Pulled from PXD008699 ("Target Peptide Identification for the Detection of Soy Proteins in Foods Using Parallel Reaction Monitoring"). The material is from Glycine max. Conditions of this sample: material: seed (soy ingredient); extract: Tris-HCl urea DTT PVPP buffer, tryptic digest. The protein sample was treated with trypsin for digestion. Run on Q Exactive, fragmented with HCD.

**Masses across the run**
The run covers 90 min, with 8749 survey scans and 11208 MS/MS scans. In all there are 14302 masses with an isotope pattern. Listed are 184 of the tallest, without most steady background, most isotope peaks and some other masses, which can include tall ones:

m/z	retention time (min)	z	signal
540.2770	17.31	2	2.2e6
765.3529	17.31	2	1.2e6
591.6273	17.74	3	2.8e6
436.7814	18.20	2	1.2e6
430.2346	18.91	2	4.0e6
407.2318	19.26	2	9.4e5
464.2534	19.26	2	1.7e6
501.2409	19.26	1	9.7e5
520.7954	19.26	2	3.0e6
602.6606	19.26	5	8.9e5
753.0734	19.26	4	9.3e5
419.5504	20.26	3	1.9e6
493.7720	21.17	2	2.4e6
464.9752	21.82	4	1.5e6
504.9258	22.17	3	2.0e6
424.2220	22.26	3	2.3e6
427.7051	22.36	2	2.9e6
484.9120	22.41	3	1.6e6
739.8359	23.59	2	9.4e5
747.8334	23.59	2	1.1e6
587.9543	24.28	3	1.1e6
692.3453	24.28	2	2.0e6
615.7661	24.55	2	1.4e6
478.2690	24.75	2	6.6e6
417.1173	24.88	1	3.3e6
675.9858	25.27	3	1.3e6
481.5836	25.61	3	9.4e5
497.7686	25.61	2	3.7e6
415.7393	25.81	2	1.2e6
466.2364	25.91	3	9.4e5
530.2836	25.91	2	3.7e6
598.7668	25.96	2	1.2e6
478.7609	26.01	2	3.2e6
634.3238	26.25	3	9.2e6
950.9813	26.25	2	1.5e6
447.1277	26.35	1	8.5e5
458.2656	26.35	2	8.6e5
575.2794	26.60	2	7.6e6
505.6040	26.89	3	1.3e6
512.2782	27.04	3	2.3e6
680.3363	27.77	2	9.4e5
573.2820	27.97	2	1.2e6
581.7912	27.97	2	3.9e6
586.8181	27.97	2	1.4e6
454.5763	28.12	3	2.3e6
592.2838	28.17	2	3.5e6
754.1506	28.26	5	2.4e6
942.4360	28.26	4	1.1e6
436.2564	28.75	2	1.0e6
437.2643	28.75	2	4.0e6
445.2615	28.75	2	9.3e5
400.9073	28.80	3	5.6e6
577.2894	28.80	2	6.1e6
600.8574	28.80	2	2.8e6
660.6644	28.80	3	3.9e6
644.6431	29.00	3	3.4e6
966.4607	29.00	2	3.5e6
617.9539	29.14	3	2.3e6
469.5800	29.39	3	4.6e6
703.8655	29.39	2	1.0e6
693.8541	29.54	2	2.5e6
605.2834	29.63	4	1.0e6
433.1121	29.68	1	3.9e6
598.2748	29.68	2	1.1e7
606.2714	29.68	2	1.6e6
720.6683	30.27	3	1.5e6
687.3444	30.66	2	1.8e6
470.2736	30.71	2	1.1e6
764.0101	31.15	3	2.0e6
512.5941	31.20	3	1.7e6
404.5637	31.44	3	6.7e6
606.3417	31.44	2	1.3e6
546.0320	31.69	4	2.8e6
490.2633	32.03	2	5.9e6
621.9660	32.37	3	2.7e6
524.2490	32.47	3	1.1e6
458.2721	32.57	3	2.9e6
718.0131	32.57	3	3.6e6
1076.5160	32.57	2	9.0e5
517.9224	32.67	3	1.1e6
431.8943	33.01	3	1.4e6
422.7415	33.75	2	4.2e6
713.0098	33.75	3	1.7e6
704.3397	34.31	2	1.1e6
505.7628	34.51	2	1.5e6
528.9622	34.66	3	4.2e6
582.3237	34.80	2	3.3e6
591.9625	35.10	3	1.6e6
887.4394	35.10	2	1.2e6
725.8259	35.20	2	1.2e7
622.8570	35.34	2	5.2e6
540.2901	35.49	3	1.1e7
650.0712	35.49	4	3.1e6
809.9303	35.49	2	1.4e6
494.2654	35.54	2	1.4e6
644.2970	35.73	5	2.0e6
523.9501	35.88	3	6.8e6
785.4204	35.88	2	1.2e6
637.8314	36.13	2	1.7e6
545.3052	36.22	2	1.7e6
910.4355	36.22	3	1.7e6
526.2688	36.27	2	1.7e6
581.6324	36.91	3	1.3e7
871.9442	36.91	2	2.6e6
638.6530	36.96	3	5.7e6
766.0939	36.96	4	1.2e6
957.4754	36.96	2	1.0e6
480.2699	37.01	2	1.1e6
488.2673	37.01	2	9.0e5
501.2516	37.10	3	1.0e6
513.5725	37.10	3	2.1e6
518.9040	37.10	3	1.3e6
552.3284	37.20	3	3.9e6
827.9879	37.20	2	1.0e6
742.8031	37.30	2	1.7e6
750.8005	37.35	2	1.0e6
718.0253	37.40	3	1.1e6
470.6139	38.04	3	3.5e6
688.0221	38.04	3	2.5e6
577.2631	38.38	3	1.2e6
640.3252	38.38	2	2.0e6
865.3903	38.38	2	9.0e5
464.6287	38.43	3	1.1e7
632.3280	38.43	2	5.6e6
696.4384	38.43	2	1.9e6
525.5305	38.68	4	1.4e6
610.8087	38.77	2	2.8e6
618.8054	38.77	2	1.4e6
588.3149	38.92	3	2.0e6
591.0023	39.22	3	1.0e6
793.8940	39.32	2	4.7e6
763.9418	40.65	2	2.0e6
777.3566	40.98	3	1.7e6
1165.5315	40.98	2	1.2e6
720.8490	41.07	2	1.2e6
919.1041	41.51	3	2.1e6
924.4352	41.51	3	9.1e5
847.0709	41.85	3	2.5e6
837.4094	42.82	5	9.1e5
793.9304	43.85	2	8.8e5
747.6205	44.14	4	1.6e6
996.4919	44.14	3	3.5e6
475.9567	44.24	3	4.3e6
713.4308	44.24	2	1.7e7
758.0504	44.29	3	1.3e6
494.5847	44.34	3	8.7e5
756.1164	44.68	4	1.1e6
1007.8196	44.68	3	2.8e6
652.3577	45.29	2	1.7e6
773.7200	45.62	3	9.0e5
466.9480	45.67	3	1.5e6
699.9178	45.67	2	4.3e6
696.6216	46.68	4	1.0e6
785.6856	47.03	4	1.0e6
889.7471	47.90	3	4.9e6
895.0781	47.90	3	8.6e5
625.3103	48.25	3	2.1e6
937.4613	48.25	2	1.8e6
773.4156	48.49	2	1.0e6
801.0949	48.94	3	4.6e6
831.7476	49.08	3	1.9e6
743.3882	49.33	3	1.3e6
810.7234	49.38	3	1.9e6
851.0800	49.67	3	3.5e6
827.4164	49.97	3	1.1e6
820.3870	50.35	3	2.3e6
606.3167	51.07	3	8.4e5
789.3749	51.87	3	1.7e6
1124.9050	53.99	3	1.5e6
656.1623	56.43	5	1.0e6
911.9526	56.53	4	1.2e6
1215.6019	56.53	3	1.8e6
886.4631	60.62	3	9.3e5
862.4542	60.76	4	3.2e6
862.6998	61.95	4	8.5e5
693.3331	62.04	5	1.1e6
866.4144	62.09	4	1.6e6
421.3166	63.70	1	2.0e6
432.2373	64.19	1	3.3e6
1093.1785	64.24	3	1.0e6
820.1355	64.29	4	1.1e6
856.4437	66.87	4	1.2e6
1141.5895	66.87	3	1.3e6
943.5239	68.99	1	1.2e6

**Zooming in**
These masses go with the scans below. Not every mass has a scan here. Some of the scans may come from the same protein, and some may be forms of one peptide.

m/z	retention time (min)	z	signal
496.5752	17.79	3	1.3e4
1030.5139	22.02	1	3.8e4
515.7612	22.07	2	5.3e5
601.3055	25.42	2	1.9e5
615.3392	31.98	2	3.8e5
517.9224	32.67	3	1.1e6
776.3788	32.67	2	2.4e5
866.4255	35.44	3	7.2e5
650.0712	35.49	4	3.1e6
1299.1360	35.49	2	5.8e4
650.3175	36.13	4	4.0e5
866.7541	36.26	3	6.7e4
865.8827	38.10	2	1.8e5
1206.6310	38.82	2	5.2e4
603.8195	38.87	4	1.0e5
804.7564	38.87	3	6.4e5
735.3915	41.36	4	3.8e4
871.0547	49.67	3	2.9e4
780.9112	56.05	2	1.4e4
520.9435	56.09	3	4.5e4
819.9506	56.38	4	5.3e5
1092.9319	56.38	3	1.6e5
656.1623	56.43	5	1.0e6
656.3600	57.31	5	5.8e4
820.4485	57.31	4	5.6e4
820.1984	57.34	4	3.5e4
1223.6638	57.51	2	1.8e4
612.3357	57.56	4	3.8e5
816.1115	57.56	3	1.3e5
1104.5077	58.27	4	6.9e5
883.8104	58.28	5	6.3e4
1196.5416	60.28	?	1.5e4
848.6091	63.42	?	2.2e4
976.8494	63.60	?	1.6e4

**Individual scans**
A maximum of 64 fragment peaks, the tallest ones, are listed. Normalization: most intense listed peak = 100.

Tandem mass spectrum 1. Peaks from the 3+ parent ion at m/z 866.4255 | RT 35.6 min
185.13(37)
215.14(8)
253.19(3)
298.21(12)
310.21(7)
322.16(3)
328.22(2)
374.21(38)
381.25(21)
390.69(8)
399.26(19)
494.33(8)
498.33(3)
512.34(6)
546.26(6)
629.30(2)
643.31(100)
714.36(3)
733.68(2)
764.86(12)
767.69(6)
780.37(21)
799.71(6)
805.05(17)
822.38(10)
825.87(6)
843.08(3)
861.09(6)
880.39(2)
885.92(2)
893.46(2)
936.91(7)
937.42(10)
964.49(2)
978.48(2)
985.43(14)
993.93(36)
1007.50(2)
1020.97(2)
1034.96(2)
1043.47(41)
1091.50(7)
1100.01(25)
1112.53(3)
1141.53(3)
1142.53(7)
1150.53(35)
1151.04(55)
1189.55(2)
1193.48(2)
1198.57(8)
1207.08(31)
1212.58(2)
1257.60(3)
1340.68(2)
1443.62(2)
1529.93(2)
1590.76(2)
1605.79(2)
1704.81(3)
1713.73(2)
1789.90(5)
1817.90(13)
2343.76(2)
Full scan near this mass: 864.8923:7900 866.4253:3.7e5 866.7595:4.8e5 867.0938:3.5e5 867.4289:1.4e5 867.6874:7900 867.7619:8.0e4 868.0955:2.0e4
Hits:
1. AILTLVNNDDRDSYNLHPGDAQR (99%)
Peaks accounted for:
643.31,y6
1151.04,y20++ isotope
1043.47,y18++
374.21,y3
185.13,b2
993.93,y17++
1150.53,y20++
1207.08,y21++
1100.01,y19++
780.37,y7
381.25,b4-H2O
399.26,b4
805.05,y21+++
985.43,y17-NH3++
1817.90,b16
298.21,b3
764.86,y13++
822.38,y14++
937.42,y16++ isotope
215.14,int LT
390.69,y7++
494.33,b5-H2O
1198.57,y21-NH3++
310.21,int ILT-H2O
1091.50,y19-NH3++
936.91,y16++
546.26,y5
512.34,b5
1789.90,a16
1257.60,y11
1704.81,b15
322.16,y6++
714.36,b13++
1141.53,y20-H2O++
1112.53,b20++
1034.96,y18-NH3++
1590.76,b14
629.30,y11++
328.22,int ILT
1007.50,y9
893.46,y8
1340.68,b12

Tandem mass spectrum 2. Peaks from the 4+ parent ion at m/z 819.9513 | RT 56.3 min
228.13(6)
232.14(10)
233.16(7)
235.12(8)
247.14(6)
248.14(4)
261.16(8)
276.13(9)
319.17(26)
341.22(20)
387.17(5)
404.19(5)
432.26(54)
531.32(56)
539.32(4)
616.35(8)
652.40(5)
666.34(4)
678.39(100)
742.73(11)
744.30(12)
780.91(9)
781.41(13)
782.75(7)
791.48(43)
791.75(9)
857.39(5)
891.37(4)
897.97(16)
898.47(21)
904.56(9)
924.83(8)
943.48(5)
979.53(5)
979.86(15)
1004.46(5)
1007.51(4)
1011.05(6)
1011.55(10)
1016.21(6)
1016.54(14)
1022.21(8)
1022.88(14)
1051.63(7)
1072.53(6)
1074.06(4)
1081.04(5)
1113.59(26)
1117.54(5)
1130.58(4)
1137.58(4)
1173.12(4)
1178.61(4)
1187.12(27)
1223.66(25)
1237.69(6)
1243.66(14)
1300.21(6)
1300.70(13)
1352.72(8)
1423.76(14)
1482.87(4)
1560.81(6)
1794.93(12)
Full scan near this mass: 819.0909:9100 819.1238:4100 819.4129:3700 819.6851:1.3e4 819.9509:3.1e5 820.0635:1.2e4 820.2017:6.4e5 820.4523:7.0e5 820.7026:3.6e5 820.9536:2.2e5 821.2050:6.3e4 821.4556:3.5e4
Hits:
1. IVQFQSKPNTILLPHHADADFLLFVLSGR (99%)
Peaks accounted for:
678.39,y6
531.32,y5
432.26,y4
791.48,y7
1187.12,b21++
319.17,y3
1113.59,b20++
1223.66,y22++
898.47,y16++ isotope
341.22,b3
897.97,y16++
979.86,y26+++ isotope
1243.66,b22++
1423.76,y13
781.41,y14++ isotope
1300.70,b23++ isotope
1794.93,y16
742.73,b20+++
232.14,y2
1011.55,b18-H2O++
276.13,int QF
791.75,b21+++
904.56,y8
780.91,y14++
616.35,b5
1022.21,y27+++
235.12,int PH
1352.72,y12
261.16,int FL
1051.63,y9
233.16,int FL-CO
1300.21,b23++
1011.05,y18++
1560.81,y14
247.14,int FV
228.13,int VQ
1237.69,y11
979.53,y26+++
404.19,int QFQ
652.40,int PNTILL
539.32,int PNTIL
1482.87,b13
1178.61,b21-NH3++
248.14,int QF-CO

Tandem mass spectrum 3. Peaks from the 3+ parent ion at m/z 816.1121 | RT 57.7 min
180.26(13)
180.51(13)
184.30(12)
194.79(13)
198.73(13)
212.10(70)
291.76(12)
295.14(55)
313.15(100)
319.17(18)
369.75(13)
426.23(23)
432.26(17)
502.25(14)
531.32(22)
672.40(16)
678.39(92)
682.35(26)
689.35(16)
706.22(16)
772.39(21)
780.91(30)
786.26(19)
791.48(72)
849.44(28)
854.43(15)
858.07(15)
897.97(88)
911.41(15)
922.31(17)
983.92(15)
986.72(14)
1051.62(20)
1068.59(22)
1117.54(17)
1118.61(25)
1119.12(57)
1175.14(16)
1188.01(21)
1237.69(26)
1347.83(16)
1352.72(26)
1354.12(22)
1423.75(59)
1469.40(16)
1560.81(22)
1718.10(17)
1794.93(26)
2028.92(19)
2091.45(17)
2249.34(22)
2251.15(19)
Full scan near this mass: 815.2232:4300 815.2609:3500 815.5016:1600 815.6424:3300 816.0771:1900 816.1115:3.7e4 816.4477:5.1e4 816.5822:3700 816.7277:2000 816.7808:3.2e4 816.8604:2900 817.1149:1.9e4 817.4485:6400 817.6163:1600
Compared with scan 2, this peptide measures about 830.46 Da lighter. Recurring here: scan 2's y9, y11, y12, y13, y14, y14++, y16 and y16++.
Hits:
1. PNTILLPHHADADFLLFVLSGR (99%)
Peaks accounted for:
313.15,b3
678.39,y6
897.97,y16++
791.48,y7
212.10,b2
1423.75,y13
295.14,b3-H2O
780.91,y14++
849.44,y15++
1352.72,y12
1237.69,y11
1794.93,y16
426.23,b4
1560.81,y14
531.32,y5
1051.62,y9
319.17,y3
432.26,y4
689.35,b13-H2O++
1175.14,y21++

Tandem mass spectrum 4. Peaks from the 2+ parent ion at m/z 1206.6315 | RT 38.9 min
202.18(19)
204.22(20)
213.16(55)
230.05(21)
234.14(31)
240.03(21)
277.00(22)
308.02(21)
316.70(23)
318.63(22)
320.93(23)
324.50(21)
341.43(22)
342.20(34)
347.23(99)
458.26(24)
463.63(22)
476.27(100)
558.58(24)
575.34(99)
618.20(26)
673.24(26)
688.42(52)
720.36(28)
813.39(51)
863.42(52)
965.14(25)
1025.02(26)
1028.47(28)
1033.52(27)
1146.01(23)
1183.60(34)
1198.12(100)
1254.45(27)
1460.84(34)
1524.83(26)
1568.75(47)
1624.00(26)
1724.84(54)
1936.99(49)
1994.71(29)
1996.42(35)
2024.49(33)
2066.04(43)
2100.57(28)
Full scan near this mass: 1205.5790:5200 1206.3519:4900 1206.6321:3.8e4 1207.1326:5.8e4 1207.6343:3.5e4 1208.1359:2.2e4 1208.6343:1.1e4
Hits:
1. VLLGEEEEQRQQEGVIVELSK (99%)
Peaks accounted for:
476.27,y4
1198.12,parent-NH3++
347.23,y3
575.34,y5
213.16,b2
1724.84,b15
688.42,y6
813.39,b14++
1936.99,b17
1568.75,b13
2066.04,b18
342.20,int IVE
1183.60,b10
234.14,y2
720.36,b12++
1033.52,b18++
458.26,y4-H2O

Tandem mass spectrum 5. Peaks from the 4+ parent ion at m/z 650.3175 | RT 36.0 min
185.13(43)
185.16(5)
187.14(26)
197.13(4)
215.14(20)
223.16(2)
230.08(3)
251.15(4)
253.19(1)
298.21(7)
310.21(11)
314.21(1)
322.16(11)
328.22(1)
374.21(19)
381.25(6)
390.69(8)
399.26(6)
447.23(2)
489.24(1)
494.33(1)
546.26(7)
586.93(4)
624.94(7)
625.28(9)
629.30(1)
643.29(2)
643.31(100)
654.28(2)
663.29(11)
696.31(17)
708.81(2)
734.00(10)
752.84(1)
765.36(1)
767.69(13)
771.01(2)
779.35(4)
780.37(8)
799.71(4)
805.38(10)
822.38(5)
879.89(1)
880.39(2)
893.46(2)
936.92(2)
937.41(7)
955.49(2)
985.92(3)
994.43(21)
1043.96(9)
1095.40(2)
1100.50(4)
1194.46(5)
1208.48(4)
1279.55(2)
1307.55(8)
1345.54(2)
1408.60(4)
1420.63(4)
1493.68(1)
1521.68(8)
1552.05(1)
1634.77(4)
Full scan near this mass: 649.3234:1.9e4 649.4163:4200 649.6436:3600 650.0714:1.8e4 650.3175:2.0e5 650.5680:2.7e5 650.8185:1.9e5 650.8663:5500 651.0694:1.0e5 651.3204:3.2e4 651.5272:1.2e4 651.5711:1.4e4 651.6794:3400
Relative to scan 1, the neutral mass is about 0.99 Da heavier. Shared peaks include that scan's y6, y6++, y7, y7++, y8, y11++, y14++ and y16++. Moved by the same mass, divided by the ion's charge: that scan's y17++ to 994.43, y18++ to 1043.96, y19++ to 1100.50, y21+++ to 805.38.
Hits:
1. AILTLVN(deam)NDDRDSYNLHPGDAQR (55%)
2. AILTLVNN(deam)DDRDSYNLHPGDAQR (45%)
Peaks accounted for (first sequence):
643.31,y6
185.13,b2
187.14,int LT-CO
994.43,y17++
215.14,int LT
374.21,y3
696.31,y18+++
767.69,y20+++
310.21,int ILT-H2O
322.16,y6++
663.29,y17+++
805.38,y21+++
734.00,y19+++
625.28,y16+++ isotope
1043.96,y18++
390.69,y7++
780.37,y7
624.94,y16+++
298.21,b3
546.26,y5
381.25,b4-H2O
399.26,b4
822.38,y14++
1100.50,y19++
197.13,int LT-H2O
251.15,int LH
586.93,y15+++
985.92,y17-NH3++
230.08,int N(deam)N
893.46,y8
223.16,int LH-CO
936.92,y16++
447.23,y8++
880.39,y15++ isotope
494.33,b5-H2O
629.30,y11++
328.22,int ILT
879.89,y15++
489.24,y4
314.21,int TLV

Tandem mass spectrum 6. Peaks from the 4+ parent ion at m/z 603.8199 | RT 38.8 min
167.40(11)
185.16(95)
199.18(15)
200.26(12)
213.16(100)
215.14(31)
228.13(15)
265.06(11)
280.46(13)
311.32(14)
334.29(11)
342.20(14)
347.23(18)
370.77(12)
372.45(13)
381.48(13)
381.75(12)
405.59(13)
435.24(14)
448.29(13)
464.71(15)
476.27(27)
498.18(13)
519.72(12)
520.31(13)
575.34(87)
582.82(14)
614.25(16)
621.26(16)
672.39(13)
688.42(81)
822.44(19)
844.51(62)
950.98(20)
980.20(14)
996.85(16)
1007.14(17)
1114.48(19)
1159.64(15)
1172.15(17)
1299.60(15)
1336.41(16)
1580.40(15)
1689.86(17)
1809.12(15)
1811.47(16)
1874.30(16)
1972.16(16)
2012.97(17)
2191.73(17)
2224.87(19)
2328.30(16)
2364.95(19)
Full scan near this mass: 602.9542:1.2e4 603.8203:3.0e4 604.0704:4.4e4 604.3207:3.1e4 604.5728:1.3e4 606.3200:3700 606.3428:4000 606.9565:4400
The same neutral mass as scan 4, at another charge and at about the same time. The peaks in common include that scan's b2, y3, y4, y5 and y6.
Hits:
1. VLLGEEEEQRQQEGVIVELSK (90%)
Peaks accounted for:
213.16,b2
185.16,a2
575.34,y5
688.42,y6
844.51,y8
476.27,y4
950.98,y16++
347.23,y3
2012.97,y17-NH3
342.20,int IVE

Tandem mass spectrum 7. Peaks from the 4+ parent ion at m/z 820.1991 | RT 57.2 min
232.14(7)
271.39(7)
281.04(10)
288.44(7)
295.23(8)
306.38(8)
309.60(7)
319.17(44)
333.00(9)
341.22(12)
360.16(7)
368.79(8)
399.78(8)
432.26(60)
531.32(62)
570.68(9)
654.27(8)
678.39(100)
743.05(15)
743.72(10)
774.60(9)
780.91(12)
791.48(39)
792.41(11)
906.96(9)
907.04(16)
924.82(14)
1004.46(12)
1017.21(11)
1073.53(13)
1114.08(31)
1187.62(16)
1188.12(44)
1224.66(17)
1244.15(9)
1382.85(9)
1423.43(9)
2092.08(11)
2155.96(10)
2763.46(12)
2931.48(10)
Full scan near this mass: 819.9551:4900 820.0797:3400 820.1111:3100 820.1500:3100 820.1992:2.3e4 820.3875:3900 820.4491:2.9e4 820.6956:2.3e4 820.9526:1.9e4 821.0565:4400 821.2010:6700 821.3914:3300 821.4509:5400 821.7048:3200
Relative to scan 2, the neutral mass is about 0.99 Da heavier. Recurring here: that scan's b3, y2, y3, y4, y5, y6, y7 and y14++. Moved by the same mass, divided by the ion's charge: scan 2's b20++ to 1114.08, b20+++ to 743.05, b21++ to 1187.62, b22++ to 1244.15.
Hits:
1. IVQFQSKPN(deam)TILLPHHADADFLLFVLSGR (75%)
2. IVQFQ(deam)SKPNTILLPHHADADFLLFVLSGR (15%)
Peaks accounted for (first sequence):
678.39,y6
531.32,y5
432.26,y4
319.17,y3
1188.12,b21++ isotope
791.48,y7
1114.08,b20++
1187.62,b21++
743.05,b20+++
780.91,y14++
341.22,b3
1244.15,b22++
232.14,y2

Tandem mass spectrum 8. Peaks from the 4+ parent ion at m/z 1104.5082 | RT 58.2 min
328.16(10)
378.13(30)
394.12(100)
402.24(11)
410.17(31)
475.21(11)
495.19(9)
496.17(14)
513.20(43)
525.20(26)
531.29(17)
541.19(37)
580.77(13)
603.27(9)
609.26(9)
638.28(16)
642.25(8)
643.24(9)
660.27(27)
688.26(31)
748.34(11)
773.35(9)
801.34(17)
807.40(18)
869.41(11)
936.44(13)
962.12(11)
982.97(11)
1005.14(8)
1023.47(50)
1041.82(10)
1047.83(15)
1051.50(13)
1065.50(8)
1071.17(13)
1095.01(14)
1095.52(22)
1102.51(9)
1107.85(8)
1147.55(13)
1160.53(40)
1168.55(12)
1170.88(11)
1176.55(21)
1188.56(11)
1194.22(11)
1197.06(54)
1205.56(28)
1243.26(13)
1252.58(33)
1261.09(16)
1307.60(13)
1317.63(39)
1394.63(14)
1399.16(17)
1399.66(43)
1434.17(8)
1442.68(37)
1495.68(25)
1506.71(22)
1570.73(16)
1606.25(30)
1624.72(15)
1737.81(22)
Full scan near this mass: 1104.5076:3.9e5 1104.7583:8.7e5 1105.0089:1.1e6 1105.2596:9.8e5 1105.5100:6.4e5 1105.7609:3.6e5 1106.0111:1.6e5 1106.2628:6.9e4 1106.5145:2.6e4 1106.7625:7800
Hits:
1. YDDFFLSSTQAQQSYLQGFSHNILETSFHSEFEEINR (99%)
Peaks accounted for:
394.12,b3
1197.06,y20++
1023.47,y8
513.20,a4
1399.66,y23++ isotope
1160.53,y9
1317.63,y22++
1442.68,y24++
541.19,b4
1252.58,b32+++
688.26,b5
410.17,int DFF
378.13,int DDF
1606.25,y27++
1205.56,y31+++
660.27,a5
525.20,int DDFF
1495.68,y12
1095.52,y18++ isotope
1506.71,y25++
1737.81,y14
1176.55,y30+++
807.40,y6
801.34,b6
531.29,y4
1399.16,y23++
1261.09,y21++
1570.73,y26++
1624.72,y13
1394.63,y11
1095.01,y18++
1051.50,y17++
1243.26,y32+++
1307.60,y10
580.77,y9++
936.44,y7
1071.17,y27+++
1147.55,y29+++
1168.55,y19++
1188.56,y20-NH3++
748.34,y12++
869.41,y14++
402.24,y3
982.97,y16++
962.12,y24+++
328.16,int QAQ
773.35,a6
1434.17,y24-NH3++

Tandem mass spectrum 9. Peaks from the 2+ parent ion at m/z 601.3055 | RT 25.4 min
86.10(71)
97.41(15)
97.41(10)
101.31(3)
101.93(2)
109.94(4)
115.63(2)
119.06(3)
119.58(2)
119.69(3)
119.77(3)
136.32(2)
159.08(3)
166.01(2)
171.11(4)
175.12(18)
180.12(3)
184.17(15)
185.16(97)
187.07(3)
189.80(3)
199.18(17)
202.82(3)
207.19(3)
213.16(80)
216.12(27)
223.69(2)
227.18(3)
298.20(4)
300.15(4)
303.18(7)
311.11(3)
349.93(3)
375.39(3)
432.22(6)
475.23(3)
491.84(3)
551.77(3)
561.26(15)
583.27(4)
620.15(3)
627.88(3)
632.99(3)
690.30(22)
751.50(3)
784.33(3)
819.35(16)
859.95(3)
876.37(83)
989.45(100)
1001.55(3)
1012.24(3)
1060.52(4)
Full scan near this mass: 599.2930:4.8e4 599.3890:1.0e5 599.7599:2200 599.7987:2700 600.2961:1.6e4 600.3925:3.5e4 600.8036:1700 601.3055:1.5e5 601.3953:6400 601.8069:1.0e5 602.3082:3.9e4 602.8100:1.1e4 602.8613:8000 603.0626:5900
Hits:
1. VLLGEEEEQR (99%)
Peaks accounted for:
989.45,y8
185.16,a2
876.37,y7
213.16,b2
86.10,Imm-L/I
690.30,y5
175.12,y1
199.18,int LL-CO
819.35,y6
561.26,y4
303.18,y2
432.22,y3
171.11,int LG
300.15,int LGE
551.77,y9++
159.08,int GE-CO
187.07,int GE
227.18,int LL

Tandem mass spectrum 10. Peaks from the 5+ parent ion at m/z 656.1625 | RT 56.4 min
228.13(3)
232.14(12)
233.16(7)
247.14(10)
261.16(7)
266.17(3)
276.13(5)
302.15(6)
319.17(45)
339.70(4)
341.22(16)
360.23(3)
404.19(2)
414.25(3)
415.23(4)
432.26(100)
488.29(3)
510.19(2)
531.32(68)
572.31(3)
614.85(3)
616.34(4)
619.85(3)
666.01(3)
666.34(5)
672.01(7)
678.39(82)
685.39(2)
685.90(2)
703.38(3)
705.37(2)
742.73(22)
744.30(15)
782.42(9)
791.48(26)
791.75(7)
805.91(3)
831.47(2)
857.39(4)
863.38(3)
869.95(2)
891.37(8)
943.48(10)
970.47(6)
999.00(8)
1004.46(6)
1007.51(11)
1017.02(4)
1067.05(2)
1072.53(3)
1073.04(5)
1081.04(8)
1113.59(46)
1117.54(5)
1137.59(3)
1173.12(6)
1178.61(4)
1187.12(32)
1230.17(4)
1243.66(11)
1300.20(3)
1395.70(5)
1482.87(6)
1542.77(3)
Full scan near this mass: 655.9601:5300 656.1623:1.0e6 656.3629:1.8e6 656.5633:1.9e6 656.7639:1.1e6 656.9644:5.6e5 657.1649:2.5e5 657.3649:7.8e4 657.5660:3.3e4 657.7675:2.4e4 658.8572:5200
Same neutral mass as scan 2, at another charge and at about the same time. Shared peaks include scan 2's b22++, b23++, y2, y3, y4, y5, y6 and y7.
Hits:
1. IVQFQSKPNTILLPHHADADFLLFVLSGR (99%)
Peaks accounted for:
432.26,y4
678.39,y6
531.32,y5
1113.59,b20++
319.17,y3
1187.12,b21++
791.48,y7
742.73,b20+++
341.22,b3
232.14,y2
1243.66,b22++
247.14,int FV
791.75,b21+++
233.16,int FL-CO
261.16,int FL
302.15,y3-NH3
1482.87,b13
276.13,int QF
616.34,b5
339.70,y6++
415.23,y4-NH3
1178.61,b21-NH3++
572.31,b10++
1300.20,b23++
228.13,int VQ
619.85,b11-H2O++
703.38,b6
488.29,b4
266.17,y5++
360.23,int LFV
414.25,y4-H2O
685.90,b12++ isotope
404.19,int QFQ
685.39,b12++
831.47,b7

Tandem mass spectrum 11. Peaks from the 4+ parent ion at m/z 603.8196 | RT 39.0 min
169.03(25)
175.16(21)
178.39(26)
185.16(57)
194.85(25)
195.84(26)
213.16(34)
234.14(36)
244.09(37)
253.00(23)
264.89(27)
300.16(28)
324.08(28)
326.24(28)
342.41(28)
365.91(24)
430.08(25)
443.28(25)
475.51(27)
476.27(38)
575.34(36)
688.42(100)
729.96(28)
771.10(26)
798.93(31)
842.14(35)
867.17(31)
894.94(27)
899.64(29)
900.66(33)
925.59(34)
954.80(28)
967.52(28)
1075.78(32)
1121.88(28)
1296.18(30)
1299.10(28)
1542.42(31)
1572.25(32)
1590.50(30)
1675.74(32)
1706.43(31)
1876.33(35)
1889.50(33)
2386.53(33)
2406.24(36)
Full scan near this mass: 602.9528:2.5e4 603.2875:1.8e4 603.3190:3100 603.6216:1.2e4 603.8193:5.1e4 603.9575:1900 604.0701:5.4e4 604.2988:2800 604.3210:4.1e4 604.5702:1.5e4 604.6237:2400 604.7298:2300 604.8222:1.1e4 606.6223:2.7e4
Same neutral mass as scan 4, at another charge and at about the same time. Shared peaks include scan 4's b2, y2, y4, y5 and y6.
Hits:
1. VLLGEEEEQRQQEGVIVELSK (90%)
Peaks accounted for:
688.42,y6
185.16,a2
476.27,y4
575.34,y5
234.14,y2
213.16,b2
326.24,b3

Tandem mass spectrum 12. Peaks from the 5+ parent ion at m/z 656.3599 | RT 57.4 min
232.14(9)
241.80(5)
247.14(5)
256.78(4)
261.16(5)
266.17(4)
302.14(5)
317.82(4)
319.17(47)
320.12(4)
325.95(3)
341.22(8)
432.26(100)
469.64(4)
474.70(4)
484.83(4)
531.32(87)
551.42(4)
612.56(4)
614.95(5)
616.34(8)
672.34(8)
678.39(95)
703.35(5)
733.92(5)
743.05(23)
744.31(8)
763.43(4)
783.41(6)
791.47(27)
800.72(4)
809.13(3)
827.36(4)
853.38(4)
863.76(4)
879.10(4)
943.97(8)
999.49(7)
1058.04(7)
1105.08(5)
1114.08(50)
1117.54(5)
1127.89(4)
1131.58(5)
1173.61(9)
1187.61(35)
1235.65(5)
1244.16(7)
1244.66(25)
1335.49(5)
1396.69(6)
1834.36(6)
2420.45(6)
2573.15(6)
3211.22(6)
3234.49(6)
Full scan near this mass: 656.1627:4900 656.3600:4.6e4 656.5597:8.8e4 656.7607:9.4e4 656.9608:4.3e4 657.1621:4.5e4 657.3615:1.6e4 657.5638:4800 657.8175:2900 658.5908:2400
Relative to scan 10, the neutral mass is about 0.99 Da heavier. The peaks in common include that scan's b5, y2, y3, y4, y5, y5++, y6 and y7. Moved by the same mass, divided by the ion's charge: that scan's b20++ to 1114.08, b20+++ to 743.05, b21++ to 1187.61, b22++ to 1244.16.
Hits:
1. IVQFQSKPN(deam)TILLPHHADADFLLFVLSGR (65%)
Peaks accounted for:
432.26,y4
678.39,y6
531.32,y5
1114.08,b20++
319.17,y3
1187.61,b21++
791.47,y7
743.05,b20+++
232.14,y2
616.34,b5
341.22,b3
1244.16,b22++
247.14,int FV
261.16,int FL
302.14,y3-NH3
1105.08,b20-H2O++
266.17,y5++

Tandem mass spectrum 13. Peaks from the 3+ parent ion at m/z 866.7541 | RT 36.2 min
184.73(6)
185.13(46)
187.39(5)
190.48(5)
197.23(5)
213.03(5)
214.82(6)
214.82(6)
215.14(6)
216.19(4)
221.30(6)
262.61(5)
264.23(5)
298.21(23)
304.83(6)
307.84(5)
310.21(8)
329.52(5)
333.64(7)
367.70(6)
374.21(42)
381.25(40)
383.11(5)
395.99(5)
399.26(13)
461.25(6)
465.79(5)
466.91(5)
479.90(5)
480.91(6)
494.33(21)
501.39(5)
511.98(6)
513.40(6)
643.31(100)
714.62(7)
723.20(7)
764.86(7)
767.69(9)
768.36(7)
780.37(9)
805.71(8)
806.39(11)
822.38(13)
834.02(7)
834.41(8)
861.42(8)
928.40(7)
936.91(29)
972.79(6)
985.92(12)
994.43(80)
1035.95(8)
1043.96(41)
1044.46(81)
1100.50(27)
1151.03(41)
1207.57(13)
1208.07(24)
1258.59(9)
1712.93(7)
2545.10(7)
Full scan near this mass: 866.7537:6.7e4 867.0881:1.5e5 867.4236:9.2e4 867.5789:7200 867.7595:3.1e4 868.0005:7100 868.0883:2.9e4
Against scan 1, this peptide measures about 0.99 Da heavier. The peaks in common include that scan's b3, b4, y3, y6, y7, y13++, y14++ and y16++. Shifted by that mass, divided by the ion's charge: that scan's y17++ to 994.43, y18++ to 1043.96, y19++ to 1100.50, y20++ to 1151.03, y21++ to 1207.57.
Hits:
1. AILTLVN(deam)NDDRDSYNLHPGDAQR (98%)
Peaks accounted for:
643.31,y6
1044.46,y18++ isotope
994.43,y17++
185.13,b2
374.21,y3
1151.03,y20++
1043.96,y18++
381.25,b4-H2O
936.91,y16++
1100.50,y19++
1208.07,y21++ isotope
298.21,b3
494.33,b5-H2O
1207.57,y21++
399.26,b4
822.38,y14++
985.92,y17-NH3++
780.37,y7
767.69,y20+++
928.40,y16-NH3++
764.86,y13++
215.14,int LT

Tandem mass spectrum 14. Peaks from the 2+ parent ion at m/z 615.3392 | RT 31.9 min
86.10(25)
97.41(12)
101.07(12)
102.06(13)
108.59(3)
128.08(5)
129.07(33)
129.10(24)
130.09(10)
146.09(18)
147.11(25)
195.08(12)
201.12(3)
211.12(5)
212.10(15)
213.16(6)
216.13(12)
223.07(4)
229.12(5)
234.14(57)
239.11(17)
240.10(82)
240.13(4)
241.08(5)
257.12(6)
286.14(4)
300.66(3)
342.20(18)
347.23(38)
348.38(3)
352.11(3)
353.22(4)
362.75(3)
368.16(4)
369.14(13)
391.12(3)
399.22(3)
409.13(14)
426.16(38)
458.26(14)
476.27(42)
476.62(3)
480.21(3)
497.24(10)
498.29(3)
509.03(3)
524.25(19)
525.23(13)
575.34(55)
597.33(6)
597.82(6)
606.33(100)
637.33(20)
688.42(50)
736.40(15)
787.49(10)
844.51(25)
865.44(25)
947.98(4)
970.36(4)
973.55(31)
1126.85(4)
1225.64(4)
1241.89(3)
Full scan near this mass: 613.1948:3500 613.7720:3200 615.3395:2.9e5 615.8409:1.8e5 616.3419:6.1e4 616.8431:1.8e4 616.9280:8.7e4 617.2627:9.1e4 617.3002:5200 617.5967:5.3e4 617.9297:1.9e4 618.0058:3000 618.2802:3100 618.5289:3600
Compared with scan 4, the neutral mass is about 1182.58 Da lighter. Shared peaks include scan 4's y2, y3, y4, y5 and y6.
Hits:
1. QQEGVIVELSK (70%)
2. QQEGVIVEISK (25%)
Peaks accounted for (first sequence):
606.33,parent-H2O++
240.10,b2-NH3
234.14,y2
575.34,y5
688.42,y6
476.27,y4
426.16,b4-NH3
347.23,y3
973.55,y9
147.11,y1
86.10,Imm-L/I
865.44,b8-H2O
844.51,y8
129.10,y1-H2O
637.33,b6-H2O
524.25,b5-H2O
342.20,int IVE
239.11,b2-H2O
736.40,b7-H2O
458.26,y4-H2O
525.23,b5-NH3
102.06,Imm-E
369.14,b3-NH3
101.07,a1
216.13,y2-H2O
130.09,y1-NH3
787.49,y7
213.16,int VI
257.12,b2
229.12,int VE
368.16,b3-H2O
286.14,int EGV
201.12,int LS
399.22,int EGVI

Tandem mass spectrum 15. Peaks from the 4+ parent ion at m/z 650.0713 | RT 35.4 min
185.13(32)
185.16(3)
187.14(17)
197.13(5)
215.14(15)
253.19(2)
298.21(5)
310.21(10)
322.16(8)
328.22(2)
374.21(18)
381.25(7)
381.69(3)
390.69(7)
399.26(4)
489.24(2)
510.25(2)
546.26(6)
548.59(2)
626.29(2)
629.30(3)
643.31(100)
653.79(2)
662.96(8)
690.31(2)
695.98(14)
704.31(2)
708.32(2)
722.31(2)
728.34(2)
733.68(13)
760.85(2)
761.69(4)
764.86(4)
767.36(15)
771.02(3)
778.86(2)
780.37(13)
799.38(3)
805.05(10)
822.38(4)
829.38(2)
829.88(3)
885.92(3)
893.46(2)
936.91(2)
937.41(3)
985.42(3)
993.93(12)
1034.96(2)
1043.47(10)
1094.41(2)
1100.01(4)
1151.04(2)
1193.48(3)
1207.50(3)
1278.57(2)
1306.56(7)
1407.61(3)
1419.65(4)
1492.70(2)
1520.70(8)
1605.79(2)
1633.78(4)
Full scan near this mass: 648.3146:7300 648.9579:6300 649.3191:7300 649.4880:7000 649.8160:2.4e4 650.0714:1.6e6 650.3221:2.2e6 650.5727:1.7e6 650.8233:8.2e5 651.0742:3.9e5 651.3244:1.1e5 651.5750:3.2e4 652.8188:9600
Same neutral mass as scan 1, in a different charge state and at about the same time. The peaks in common include scan 1's y11++, y13++, y14++, y16++, y17++, y18++, y19++ and y21+++.
Hits:
1. AILTLVNNDDRDSYNLHPGDAQR (99%)
Peaks accounted for:
643.31,y6
185.13,b2
374.21,y3
187.14,int LT-CO
215.14,int LT
767.36,y20+++
695.98,y18+++
733.68,y19+++
780.37,y7
993.93,y17++
805.05,y21+++
1043.47,y18++
310.21,int ILT-H2O
322.16,y6++
662.96,y17+++
390.69,y7++
381.25,b4-H2O
546.26,y5
298.21,b3
197.13,int LT-H2O
1100.01,y19++
822.38,y14++
399.26,b4
764.86,y13++
381.69,y7-H2O++
985.42,y17-NH3++
937.41,y16++ isotope
629.30,y11++
328.22,int ILT
893.46,y8
626.29,y6-NH3
1034.96,y18-NH3++
548.59,y14+++
936.91,y16++
510.25,y13+++
489.24,y4

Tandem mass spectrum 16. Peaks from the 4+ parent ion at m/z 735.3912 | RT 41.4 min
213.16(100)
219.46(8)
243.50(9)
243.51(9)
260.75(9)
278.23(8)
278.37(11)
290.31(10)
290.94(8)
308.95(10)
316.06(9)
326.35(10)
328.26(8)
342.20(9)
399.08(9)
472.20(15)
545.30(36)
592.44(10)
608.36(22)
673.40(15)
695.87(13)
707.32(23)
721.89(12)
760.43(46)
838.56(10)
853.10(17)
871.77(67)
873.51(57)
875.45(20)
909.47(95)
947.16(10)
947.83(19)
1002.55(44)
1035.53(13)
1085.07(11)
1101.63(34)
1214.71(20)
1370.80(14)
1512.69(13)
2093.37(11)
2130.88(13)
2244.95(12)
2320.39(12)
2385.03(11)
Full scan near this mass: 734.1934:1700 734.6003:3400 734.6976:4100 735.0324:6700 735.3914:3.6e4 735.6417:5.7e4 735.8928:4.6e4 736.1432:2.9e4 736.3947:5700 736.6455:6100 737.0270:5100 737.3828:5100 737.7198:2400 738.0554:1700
Against scan 6, this peptide measures about 526.29 Da heavier. Shared peaks include that scan's b2. Shifted by that mass: that scan's y3 to 873.51 (y7 here), y4 to 1002.55 (y8 here), y5 to 1101.63 (y9 here), y6 to 1214.71 (y10 here), y8 to 1370.80 (y12 here).
Hits:
1. VLLGEEEEQRQQEGVIVELSKEQIR (99%)
Peaks accounted for:
213.16,b2
909.47,y23+++
871.77,y22+++
873.51,y7
760.43,y6
1002.55,y8
545.30,y4
1101.63,y9
1214.71,y10
673.40,y5
1370.80,y12
1085.07,y18++
947.16,y24+++
342.20,int IVE

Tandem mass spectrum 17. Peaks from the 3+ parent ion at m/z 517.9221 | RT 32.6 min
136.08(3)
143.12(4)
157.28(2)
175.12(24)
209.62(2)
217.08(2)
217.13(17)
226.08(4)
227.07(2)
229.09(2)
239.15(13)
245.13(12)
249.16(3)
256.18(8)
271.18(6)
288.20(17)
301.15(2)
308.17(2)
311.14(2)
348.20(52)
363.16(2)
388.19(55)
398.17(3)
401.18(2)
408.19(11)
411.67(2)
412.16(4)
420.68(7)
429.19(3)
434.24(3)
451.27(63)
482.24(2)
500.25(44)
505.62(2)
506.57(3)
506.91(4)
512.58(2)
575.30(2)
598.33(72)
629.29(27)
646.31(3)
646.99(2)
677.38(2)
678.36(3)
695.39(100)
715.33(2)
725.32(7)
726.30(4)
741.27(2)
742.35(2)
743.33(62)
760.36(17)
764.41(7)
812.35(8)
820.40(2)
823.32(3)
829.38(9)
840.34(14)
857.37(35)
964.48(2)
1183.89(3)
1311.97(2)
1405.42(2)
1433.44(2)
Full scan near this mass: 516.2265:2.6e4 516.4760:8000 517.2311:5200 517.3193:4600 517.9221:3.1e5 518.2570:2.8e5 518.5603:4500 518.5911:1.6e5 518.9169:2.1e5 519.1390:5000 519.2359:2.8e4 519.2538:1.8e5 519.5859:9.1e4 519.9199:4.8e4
Hits:
1. VREDENNPFYLR (99%)
Peaks accounted for:
695.39,y5
598.33,y4
451.27,y3
743.33,b6
348.20,y5++
500.25,b4
857.37,b7
629.29,b5
175.12,y1
217.13,int PF-CO
288.20,y2
840.34,b7-NH3
239.15,b2-NH3
245.13,int PF
408.19,int PFY
829.38,a7
256.18,b2
725.32,b6-H2O
420.68,b7-NH3++
271.18,y2-NH3
726.30,b6-NH3
136.08,Imm-Y
434.24,y3-NH3
678.36,y5-NH3
429.19,b7++
482.24,b4-H2O
401.18,int RED
363.16,b6-H2O++
229.09,int NN
715.33,a6
311.14,int FY

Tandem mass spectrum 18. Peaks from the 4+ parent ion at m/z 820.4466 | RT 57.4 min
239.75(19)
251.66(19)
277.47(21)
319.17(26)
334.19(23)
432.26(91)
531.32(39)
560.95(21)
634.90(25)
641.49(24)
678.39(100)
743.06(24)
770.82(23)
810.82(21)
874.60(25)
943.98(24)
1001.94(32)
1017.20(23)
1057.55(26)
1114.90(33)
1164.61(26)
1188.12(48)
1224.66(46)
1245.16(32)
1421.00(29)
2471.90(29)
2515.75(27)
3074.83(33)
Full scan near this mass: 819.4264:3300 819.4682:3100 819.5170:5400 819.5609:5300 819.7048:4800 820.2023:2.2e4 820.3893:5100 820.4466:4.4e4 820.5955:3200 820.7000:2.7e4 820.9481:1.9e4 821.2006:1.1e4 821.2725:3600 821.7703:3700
Hits:
1. IVQFQ(deam)SKPNTILLPHHADADFLLFVLSGR via the M+1 peak (30%)
2. IVQ(deam)FQSKPNTILLPHHADADFLLFVLSGR via the M+1 peak (25%)
Peaks accounted for (first sequence):
678.39,y6
432.26,y4
531.32,y5
319.17,y3
743.06,b20+++

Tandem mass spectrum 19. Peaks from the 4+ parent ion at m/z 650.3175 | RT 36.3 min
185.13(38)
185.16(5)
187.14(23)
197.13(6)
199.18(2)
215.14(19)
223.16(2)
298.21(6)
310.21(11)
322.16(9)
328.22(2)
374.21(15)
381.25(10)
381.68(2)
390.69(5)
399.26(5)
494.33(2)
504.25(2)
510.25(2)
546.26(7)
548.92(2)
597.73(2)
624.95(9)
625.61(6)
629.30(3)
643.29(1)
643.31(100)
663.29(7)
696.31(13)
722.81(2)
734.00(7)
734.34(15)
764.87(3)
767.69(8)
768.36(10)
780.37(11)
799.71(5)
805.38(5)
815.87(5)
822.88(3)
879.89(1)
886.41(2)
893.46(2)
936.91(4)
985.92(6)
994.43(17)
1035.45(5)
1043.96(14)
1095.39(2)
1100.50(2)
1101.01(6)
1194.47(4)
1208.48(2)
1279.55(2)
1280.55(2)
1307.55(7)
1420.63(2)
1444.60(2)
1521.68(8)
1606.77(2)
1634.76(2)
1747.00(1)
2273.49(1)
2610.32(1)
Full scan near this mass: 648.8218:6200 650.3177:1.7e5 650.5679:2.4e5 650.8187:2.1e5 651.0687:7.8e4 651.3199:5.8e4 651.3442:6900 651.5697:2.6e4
Same neutral mass as scan 13, at another charge and at about the same time. Recurring here: that scan's y6, y7, y13++, y16++, y17++, y18++, y19++ and y20+++.
Hits:
1. AILTLVN(deam)NDDRDSYNLHPGDAQR (95%)
Peaks accounted for:
643.31,y6
185.13,b2
187.14,int LT-CO
215.14,int LT
994.43,y17++
734.34,y19+++ isotope
374.21,y3
1043.96,y18++
696.31,y18+++
310.21,int ILT-H2O
780.37,y7
381.25,b4-H2O
322.16,y6++
624.95,y16+++
767.69,y20+++
663.29,y17+++
734.00,y19+++
546.26,y5
197.13,int LT-H2O
985.92,y17-NH3++
298.21,b3
1101.01,y19++ isotope
390.69,y7++
399.26,b4
1035.45,y18-NH3++
805.38,y21+++
936.91,y16++
629.30,y11++
764.87,y13++
1100.50,y19++
893.46,y8
504.25,y9++
381.68,y7-H2O++
510.25,y13+++
328.22,int ILT
494.33,b5-H2O
879.89,y15++

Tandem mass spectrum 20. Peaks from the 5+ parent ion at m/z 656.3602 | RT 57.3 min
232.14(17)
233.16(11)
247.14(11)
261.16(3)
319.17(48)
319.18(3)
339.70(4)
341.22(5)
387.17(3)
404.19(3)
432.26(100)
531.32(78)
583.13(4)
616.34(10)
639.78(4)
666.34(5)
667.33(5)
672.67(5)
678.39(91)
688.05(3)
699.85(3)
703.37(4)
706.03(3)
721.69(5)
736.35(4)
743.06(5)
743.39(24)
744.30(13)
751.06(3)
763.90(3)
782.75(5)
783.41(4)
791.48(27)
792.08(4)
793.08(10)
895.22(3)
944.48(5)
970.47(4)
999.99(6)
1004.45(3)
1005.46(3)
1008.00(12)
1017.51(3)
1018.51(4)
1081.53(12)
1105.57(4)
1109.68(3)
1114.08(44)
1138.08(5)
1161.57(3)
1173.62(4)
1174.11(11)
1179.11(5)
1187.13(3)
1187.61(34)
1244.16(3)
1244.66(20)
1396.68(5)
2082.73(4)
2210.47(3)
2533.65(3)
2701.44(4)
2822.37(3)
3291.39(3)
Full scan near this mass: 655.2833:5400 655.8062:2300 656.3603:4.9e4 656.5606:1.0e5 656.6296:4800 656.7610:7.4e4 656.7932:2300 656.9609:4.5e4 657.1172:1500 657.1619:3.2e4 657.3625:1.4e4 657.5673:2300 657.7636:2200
Relative to scan 10, this peptide measures about 0.99 Da heavier. Shared peaks include that scan's b6, y2, y3, y4, y5, y6, y6++ and y7. Moved by the same mass, divided by the ion's charge: scan 10's b20++ to 1114.08, b20+++ to 743.06, b21++ to 1187.61, b21+++ to 792.08, b22++ to 1244.16.
Hits:
1. IVQFQSKPN(deam)TILLPHHADADFLLFVLSGR (70%)
Peaks accounted for:
432.26,y4
678.39,y6
531.32,y5
319.17,y3
1114.08,b20++
1187.61,b21++
791.48,y7
232.14,y2
233.16,int FL-CO
247.14,int FV
616.34,b5
341.22,b3
1179.11,b21-NH3++
743.06,b20+++
1105.57,b20-NH3++
792.08,b21+++
339.70,y6++
703.37,b6
1244.16,b22++
404.19,int QFQ
261.16,int FL

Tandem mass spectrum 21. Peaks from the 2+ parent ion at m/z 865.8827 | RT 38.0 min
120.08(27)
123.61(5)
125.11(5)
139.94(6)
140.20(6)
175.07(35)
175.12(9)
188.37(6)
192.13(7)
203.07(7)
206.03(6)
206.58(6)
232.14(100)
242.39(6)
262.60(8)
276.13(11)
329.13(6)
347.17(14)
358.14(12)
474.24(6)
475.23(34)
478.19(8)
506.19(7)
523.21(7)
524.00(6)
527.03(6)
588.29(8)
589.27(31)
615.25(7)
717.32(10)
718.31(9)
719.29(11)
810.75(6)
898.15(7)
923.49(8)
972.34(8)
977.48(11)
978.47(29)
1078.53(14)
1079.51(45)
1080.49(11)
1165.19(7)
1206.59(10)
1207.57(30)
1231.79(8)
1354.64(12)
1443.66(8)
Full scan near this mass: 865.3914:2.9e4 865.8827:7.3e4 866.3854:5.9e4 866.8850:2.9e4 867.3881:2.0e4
Hits:
1. SSN(deam)SFQTLFENQN(deam)GR (90%)
2. SSNSFQTLFENQN(deam)GR via the M+1 peak (10%)
Peaks accounted for (first sequence):
232.14,y2
1079.51,y9
175.07,b2
475.23,y4
589.27,y5
1207.57,y10
978.47,y8
120.08,Imm-F
347.17,y3
1354.64,y11
358.14,int NQN(deam)
276.13,int FQ
175.12,y1
718.31,y6
478.19,int N(deam)SFQ
506.19,b5-H2O
203.07,int SN(deam)

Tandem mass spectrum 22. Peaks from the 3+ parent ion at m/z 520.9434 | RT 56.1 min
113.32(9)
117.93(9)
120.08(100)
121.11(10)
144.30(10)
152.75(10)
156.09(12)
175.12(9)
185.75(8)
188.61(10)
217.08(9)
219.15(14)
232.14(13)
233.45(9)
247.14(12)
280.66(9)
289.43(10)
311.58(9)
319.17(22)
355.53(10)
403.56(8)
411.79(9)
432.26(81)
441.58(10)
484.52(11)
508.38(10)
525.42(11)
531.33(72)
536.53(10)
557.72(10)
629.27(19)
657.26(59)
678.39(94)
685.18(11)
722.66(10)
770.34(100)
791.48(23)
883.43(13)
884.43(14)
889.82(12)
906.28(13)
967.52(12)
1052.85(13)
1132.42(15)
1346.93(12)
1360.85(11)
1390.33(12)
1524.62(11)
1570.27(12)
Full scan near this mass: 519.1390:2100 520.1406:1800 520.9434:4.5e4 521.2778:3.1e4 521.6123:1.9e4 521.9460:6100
Against scan 3, the neutral mass is about 885.51 Da lighter. Shared peaks include scan 3's y3, y4, y5, y6 and y7.
Hits:
1. HADADFLLFVLSGR (99%)
Peaks accounted for:
120.08,Imm-F
770.34,b7
678.39,y6
432.26,y4
531.33,y5
657.26,b6
791.48,y7
319.17,y3
629.27,a6
884.43,b8 isotope
219.15,int FV-CO
232.14,y2
883.43,b8
247.14,int FV
175.12,y1

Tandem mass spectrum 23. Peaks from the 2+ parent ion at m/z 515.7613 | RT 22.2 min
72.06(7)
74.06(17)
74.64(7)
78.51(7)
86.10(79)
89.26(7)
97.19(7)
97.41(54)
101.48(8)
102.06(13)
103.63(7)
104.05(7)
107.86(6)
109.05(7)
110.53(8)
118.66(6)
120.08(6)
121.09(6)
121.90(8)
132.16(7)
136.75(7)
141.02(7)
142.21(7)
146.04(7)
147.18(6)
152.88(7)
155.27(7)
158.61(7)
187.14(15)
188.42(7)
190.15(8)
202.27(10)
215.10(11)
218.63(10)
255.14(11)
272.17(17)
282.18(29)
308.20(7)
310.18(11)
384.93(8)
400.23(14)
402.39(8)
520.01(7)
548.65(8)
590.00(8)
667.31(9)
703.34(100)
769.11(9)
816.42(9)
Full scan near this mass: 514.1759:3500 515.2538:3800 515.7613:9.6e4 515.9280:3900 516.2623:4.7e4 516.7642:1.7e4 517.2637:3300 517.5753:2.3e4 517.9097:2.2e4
Hits:
1. DVLQSESPR (90%)
Peaks accounted for:
703.34,y6
86.10,Imm-L/I
272.17,y2
102.06,Imm-E
310.18,b3-H2O
215.10,b2
255.14,y2-NH3
816.42,y7

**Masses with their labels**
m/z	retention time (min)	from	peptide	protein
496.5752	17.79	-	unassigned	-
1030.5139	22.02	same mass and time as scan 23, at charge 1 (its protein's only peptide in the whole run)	DVLQSESPR	Transcription repressor (A0A0R0FXY8) (rests on one peptide)
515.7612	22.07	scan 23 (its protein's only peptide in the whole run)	DVLQSESPR	Transcription repressor (A0A0R0FXY8) (rests on one peptide)
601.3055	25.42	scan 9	VLLGEEEEQR	CG-4
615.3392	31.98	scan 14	QQEGVIVELSK (I or L uncertain)	CG-4
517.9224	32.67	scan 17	VREDENNPFYLR	CG-4
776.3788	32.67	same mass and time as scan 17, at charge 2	VREDENNPFYLR	CG-4
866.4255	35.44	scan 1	AILTLVNNDDRDSYNLHPGDAQR	CG-4
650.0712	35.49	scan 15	AILTLVNNDDRDSYNLHPGDAQR	CG-4
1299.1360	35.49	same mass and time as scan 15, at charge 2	AILTLVNNDDRDSYNLHPGDAQR	CG-4
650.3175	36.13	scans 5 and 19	AILTLVN(deam)NDDRDSYNLHPGDAQR	CG-4
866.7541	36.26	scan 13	AILTLVN(deam)NDDRDSYNLHPGDAQR	CG-4
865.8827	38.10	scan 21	SSN(deam)SFQTLFENQN(deam)GR	CG-4
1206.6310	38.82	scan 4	VLLGEEEEQRQQEGVIVELSK	CG-4
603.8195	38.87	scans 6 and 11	VLLGEEEEQRQQEGVIVELSK	CG-4
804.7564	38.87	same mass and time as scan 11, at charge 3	VLLGEEEEQRQQEGVIVELSK	CG-4
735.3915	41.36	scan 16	VLLGEEEEQRQQEGVIVELSKEQIR	CG-4
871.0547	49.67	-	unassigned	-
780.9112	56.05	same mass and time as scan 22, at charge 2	HADADFLLFVLSGR	CG-4
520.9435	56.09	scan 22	HADADFLLFVLSGR	CG-4
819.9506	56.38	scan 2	IVQFQSKPNTILLPHHADADFLLFVLSGR	CG-4
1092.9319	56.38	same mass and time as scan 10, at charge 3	IVQFQSKPNTILLPHHADADFLLFVLSGR	CG-4
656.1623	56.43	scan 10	IVQFQSKPNTILLPHHADADFLLFVLSGR	CG-4
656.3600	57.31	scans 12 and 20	IVQFQSKPN(deam)TILLPHHADADFLLFVLSGR (uncertain)	CG-4, if the peptide is right
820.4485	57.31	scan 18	IVQFQ(deam)SKPNTILLPHHADADFLLFVLSGR via the M+1 peak (only a guess)	CG-4, if the peptide is right
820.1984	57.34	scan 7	IVQFQSKPN(deam)TILLPHHADADFLLFVLSGR (site uncertain)	CG-4
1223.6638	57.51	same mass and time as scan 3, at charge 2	PNTILLPHHADADFLLFVLSGR	CG-4
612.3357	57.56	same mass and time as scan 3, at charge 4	PNTILLPHHADADFLLFVLSGR	CG-4
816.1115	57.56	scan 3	PNTILLPHHADADFLLFVLSGR	CG-4
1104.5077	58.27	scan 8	YDDFFLSSTQAQQSYLQGFSHNILETSFHSEFEEINR	CG-4
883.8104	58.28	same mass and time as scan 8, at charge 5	YDDFFLSSTQAQQSYLQGFSHNILETSFHSEFEEINR	CG-4
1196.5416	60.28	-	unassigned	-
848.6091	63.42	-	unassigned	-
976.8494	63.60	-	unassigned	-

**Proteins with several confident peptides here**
- Scans 1, 2, 3, 4, 5, 6, 7, 8, 9, 10, 11, 13, 14, 15, 16, 17, 19, 21 and 22: 11 peptides of Beta-conglycinin beta subunit 2 (CG-4, F7J077). These scans cover residues 26-52, 74-125 and 158-219 of its 439 residues. Scans 12, 18 and 20 may belong here too.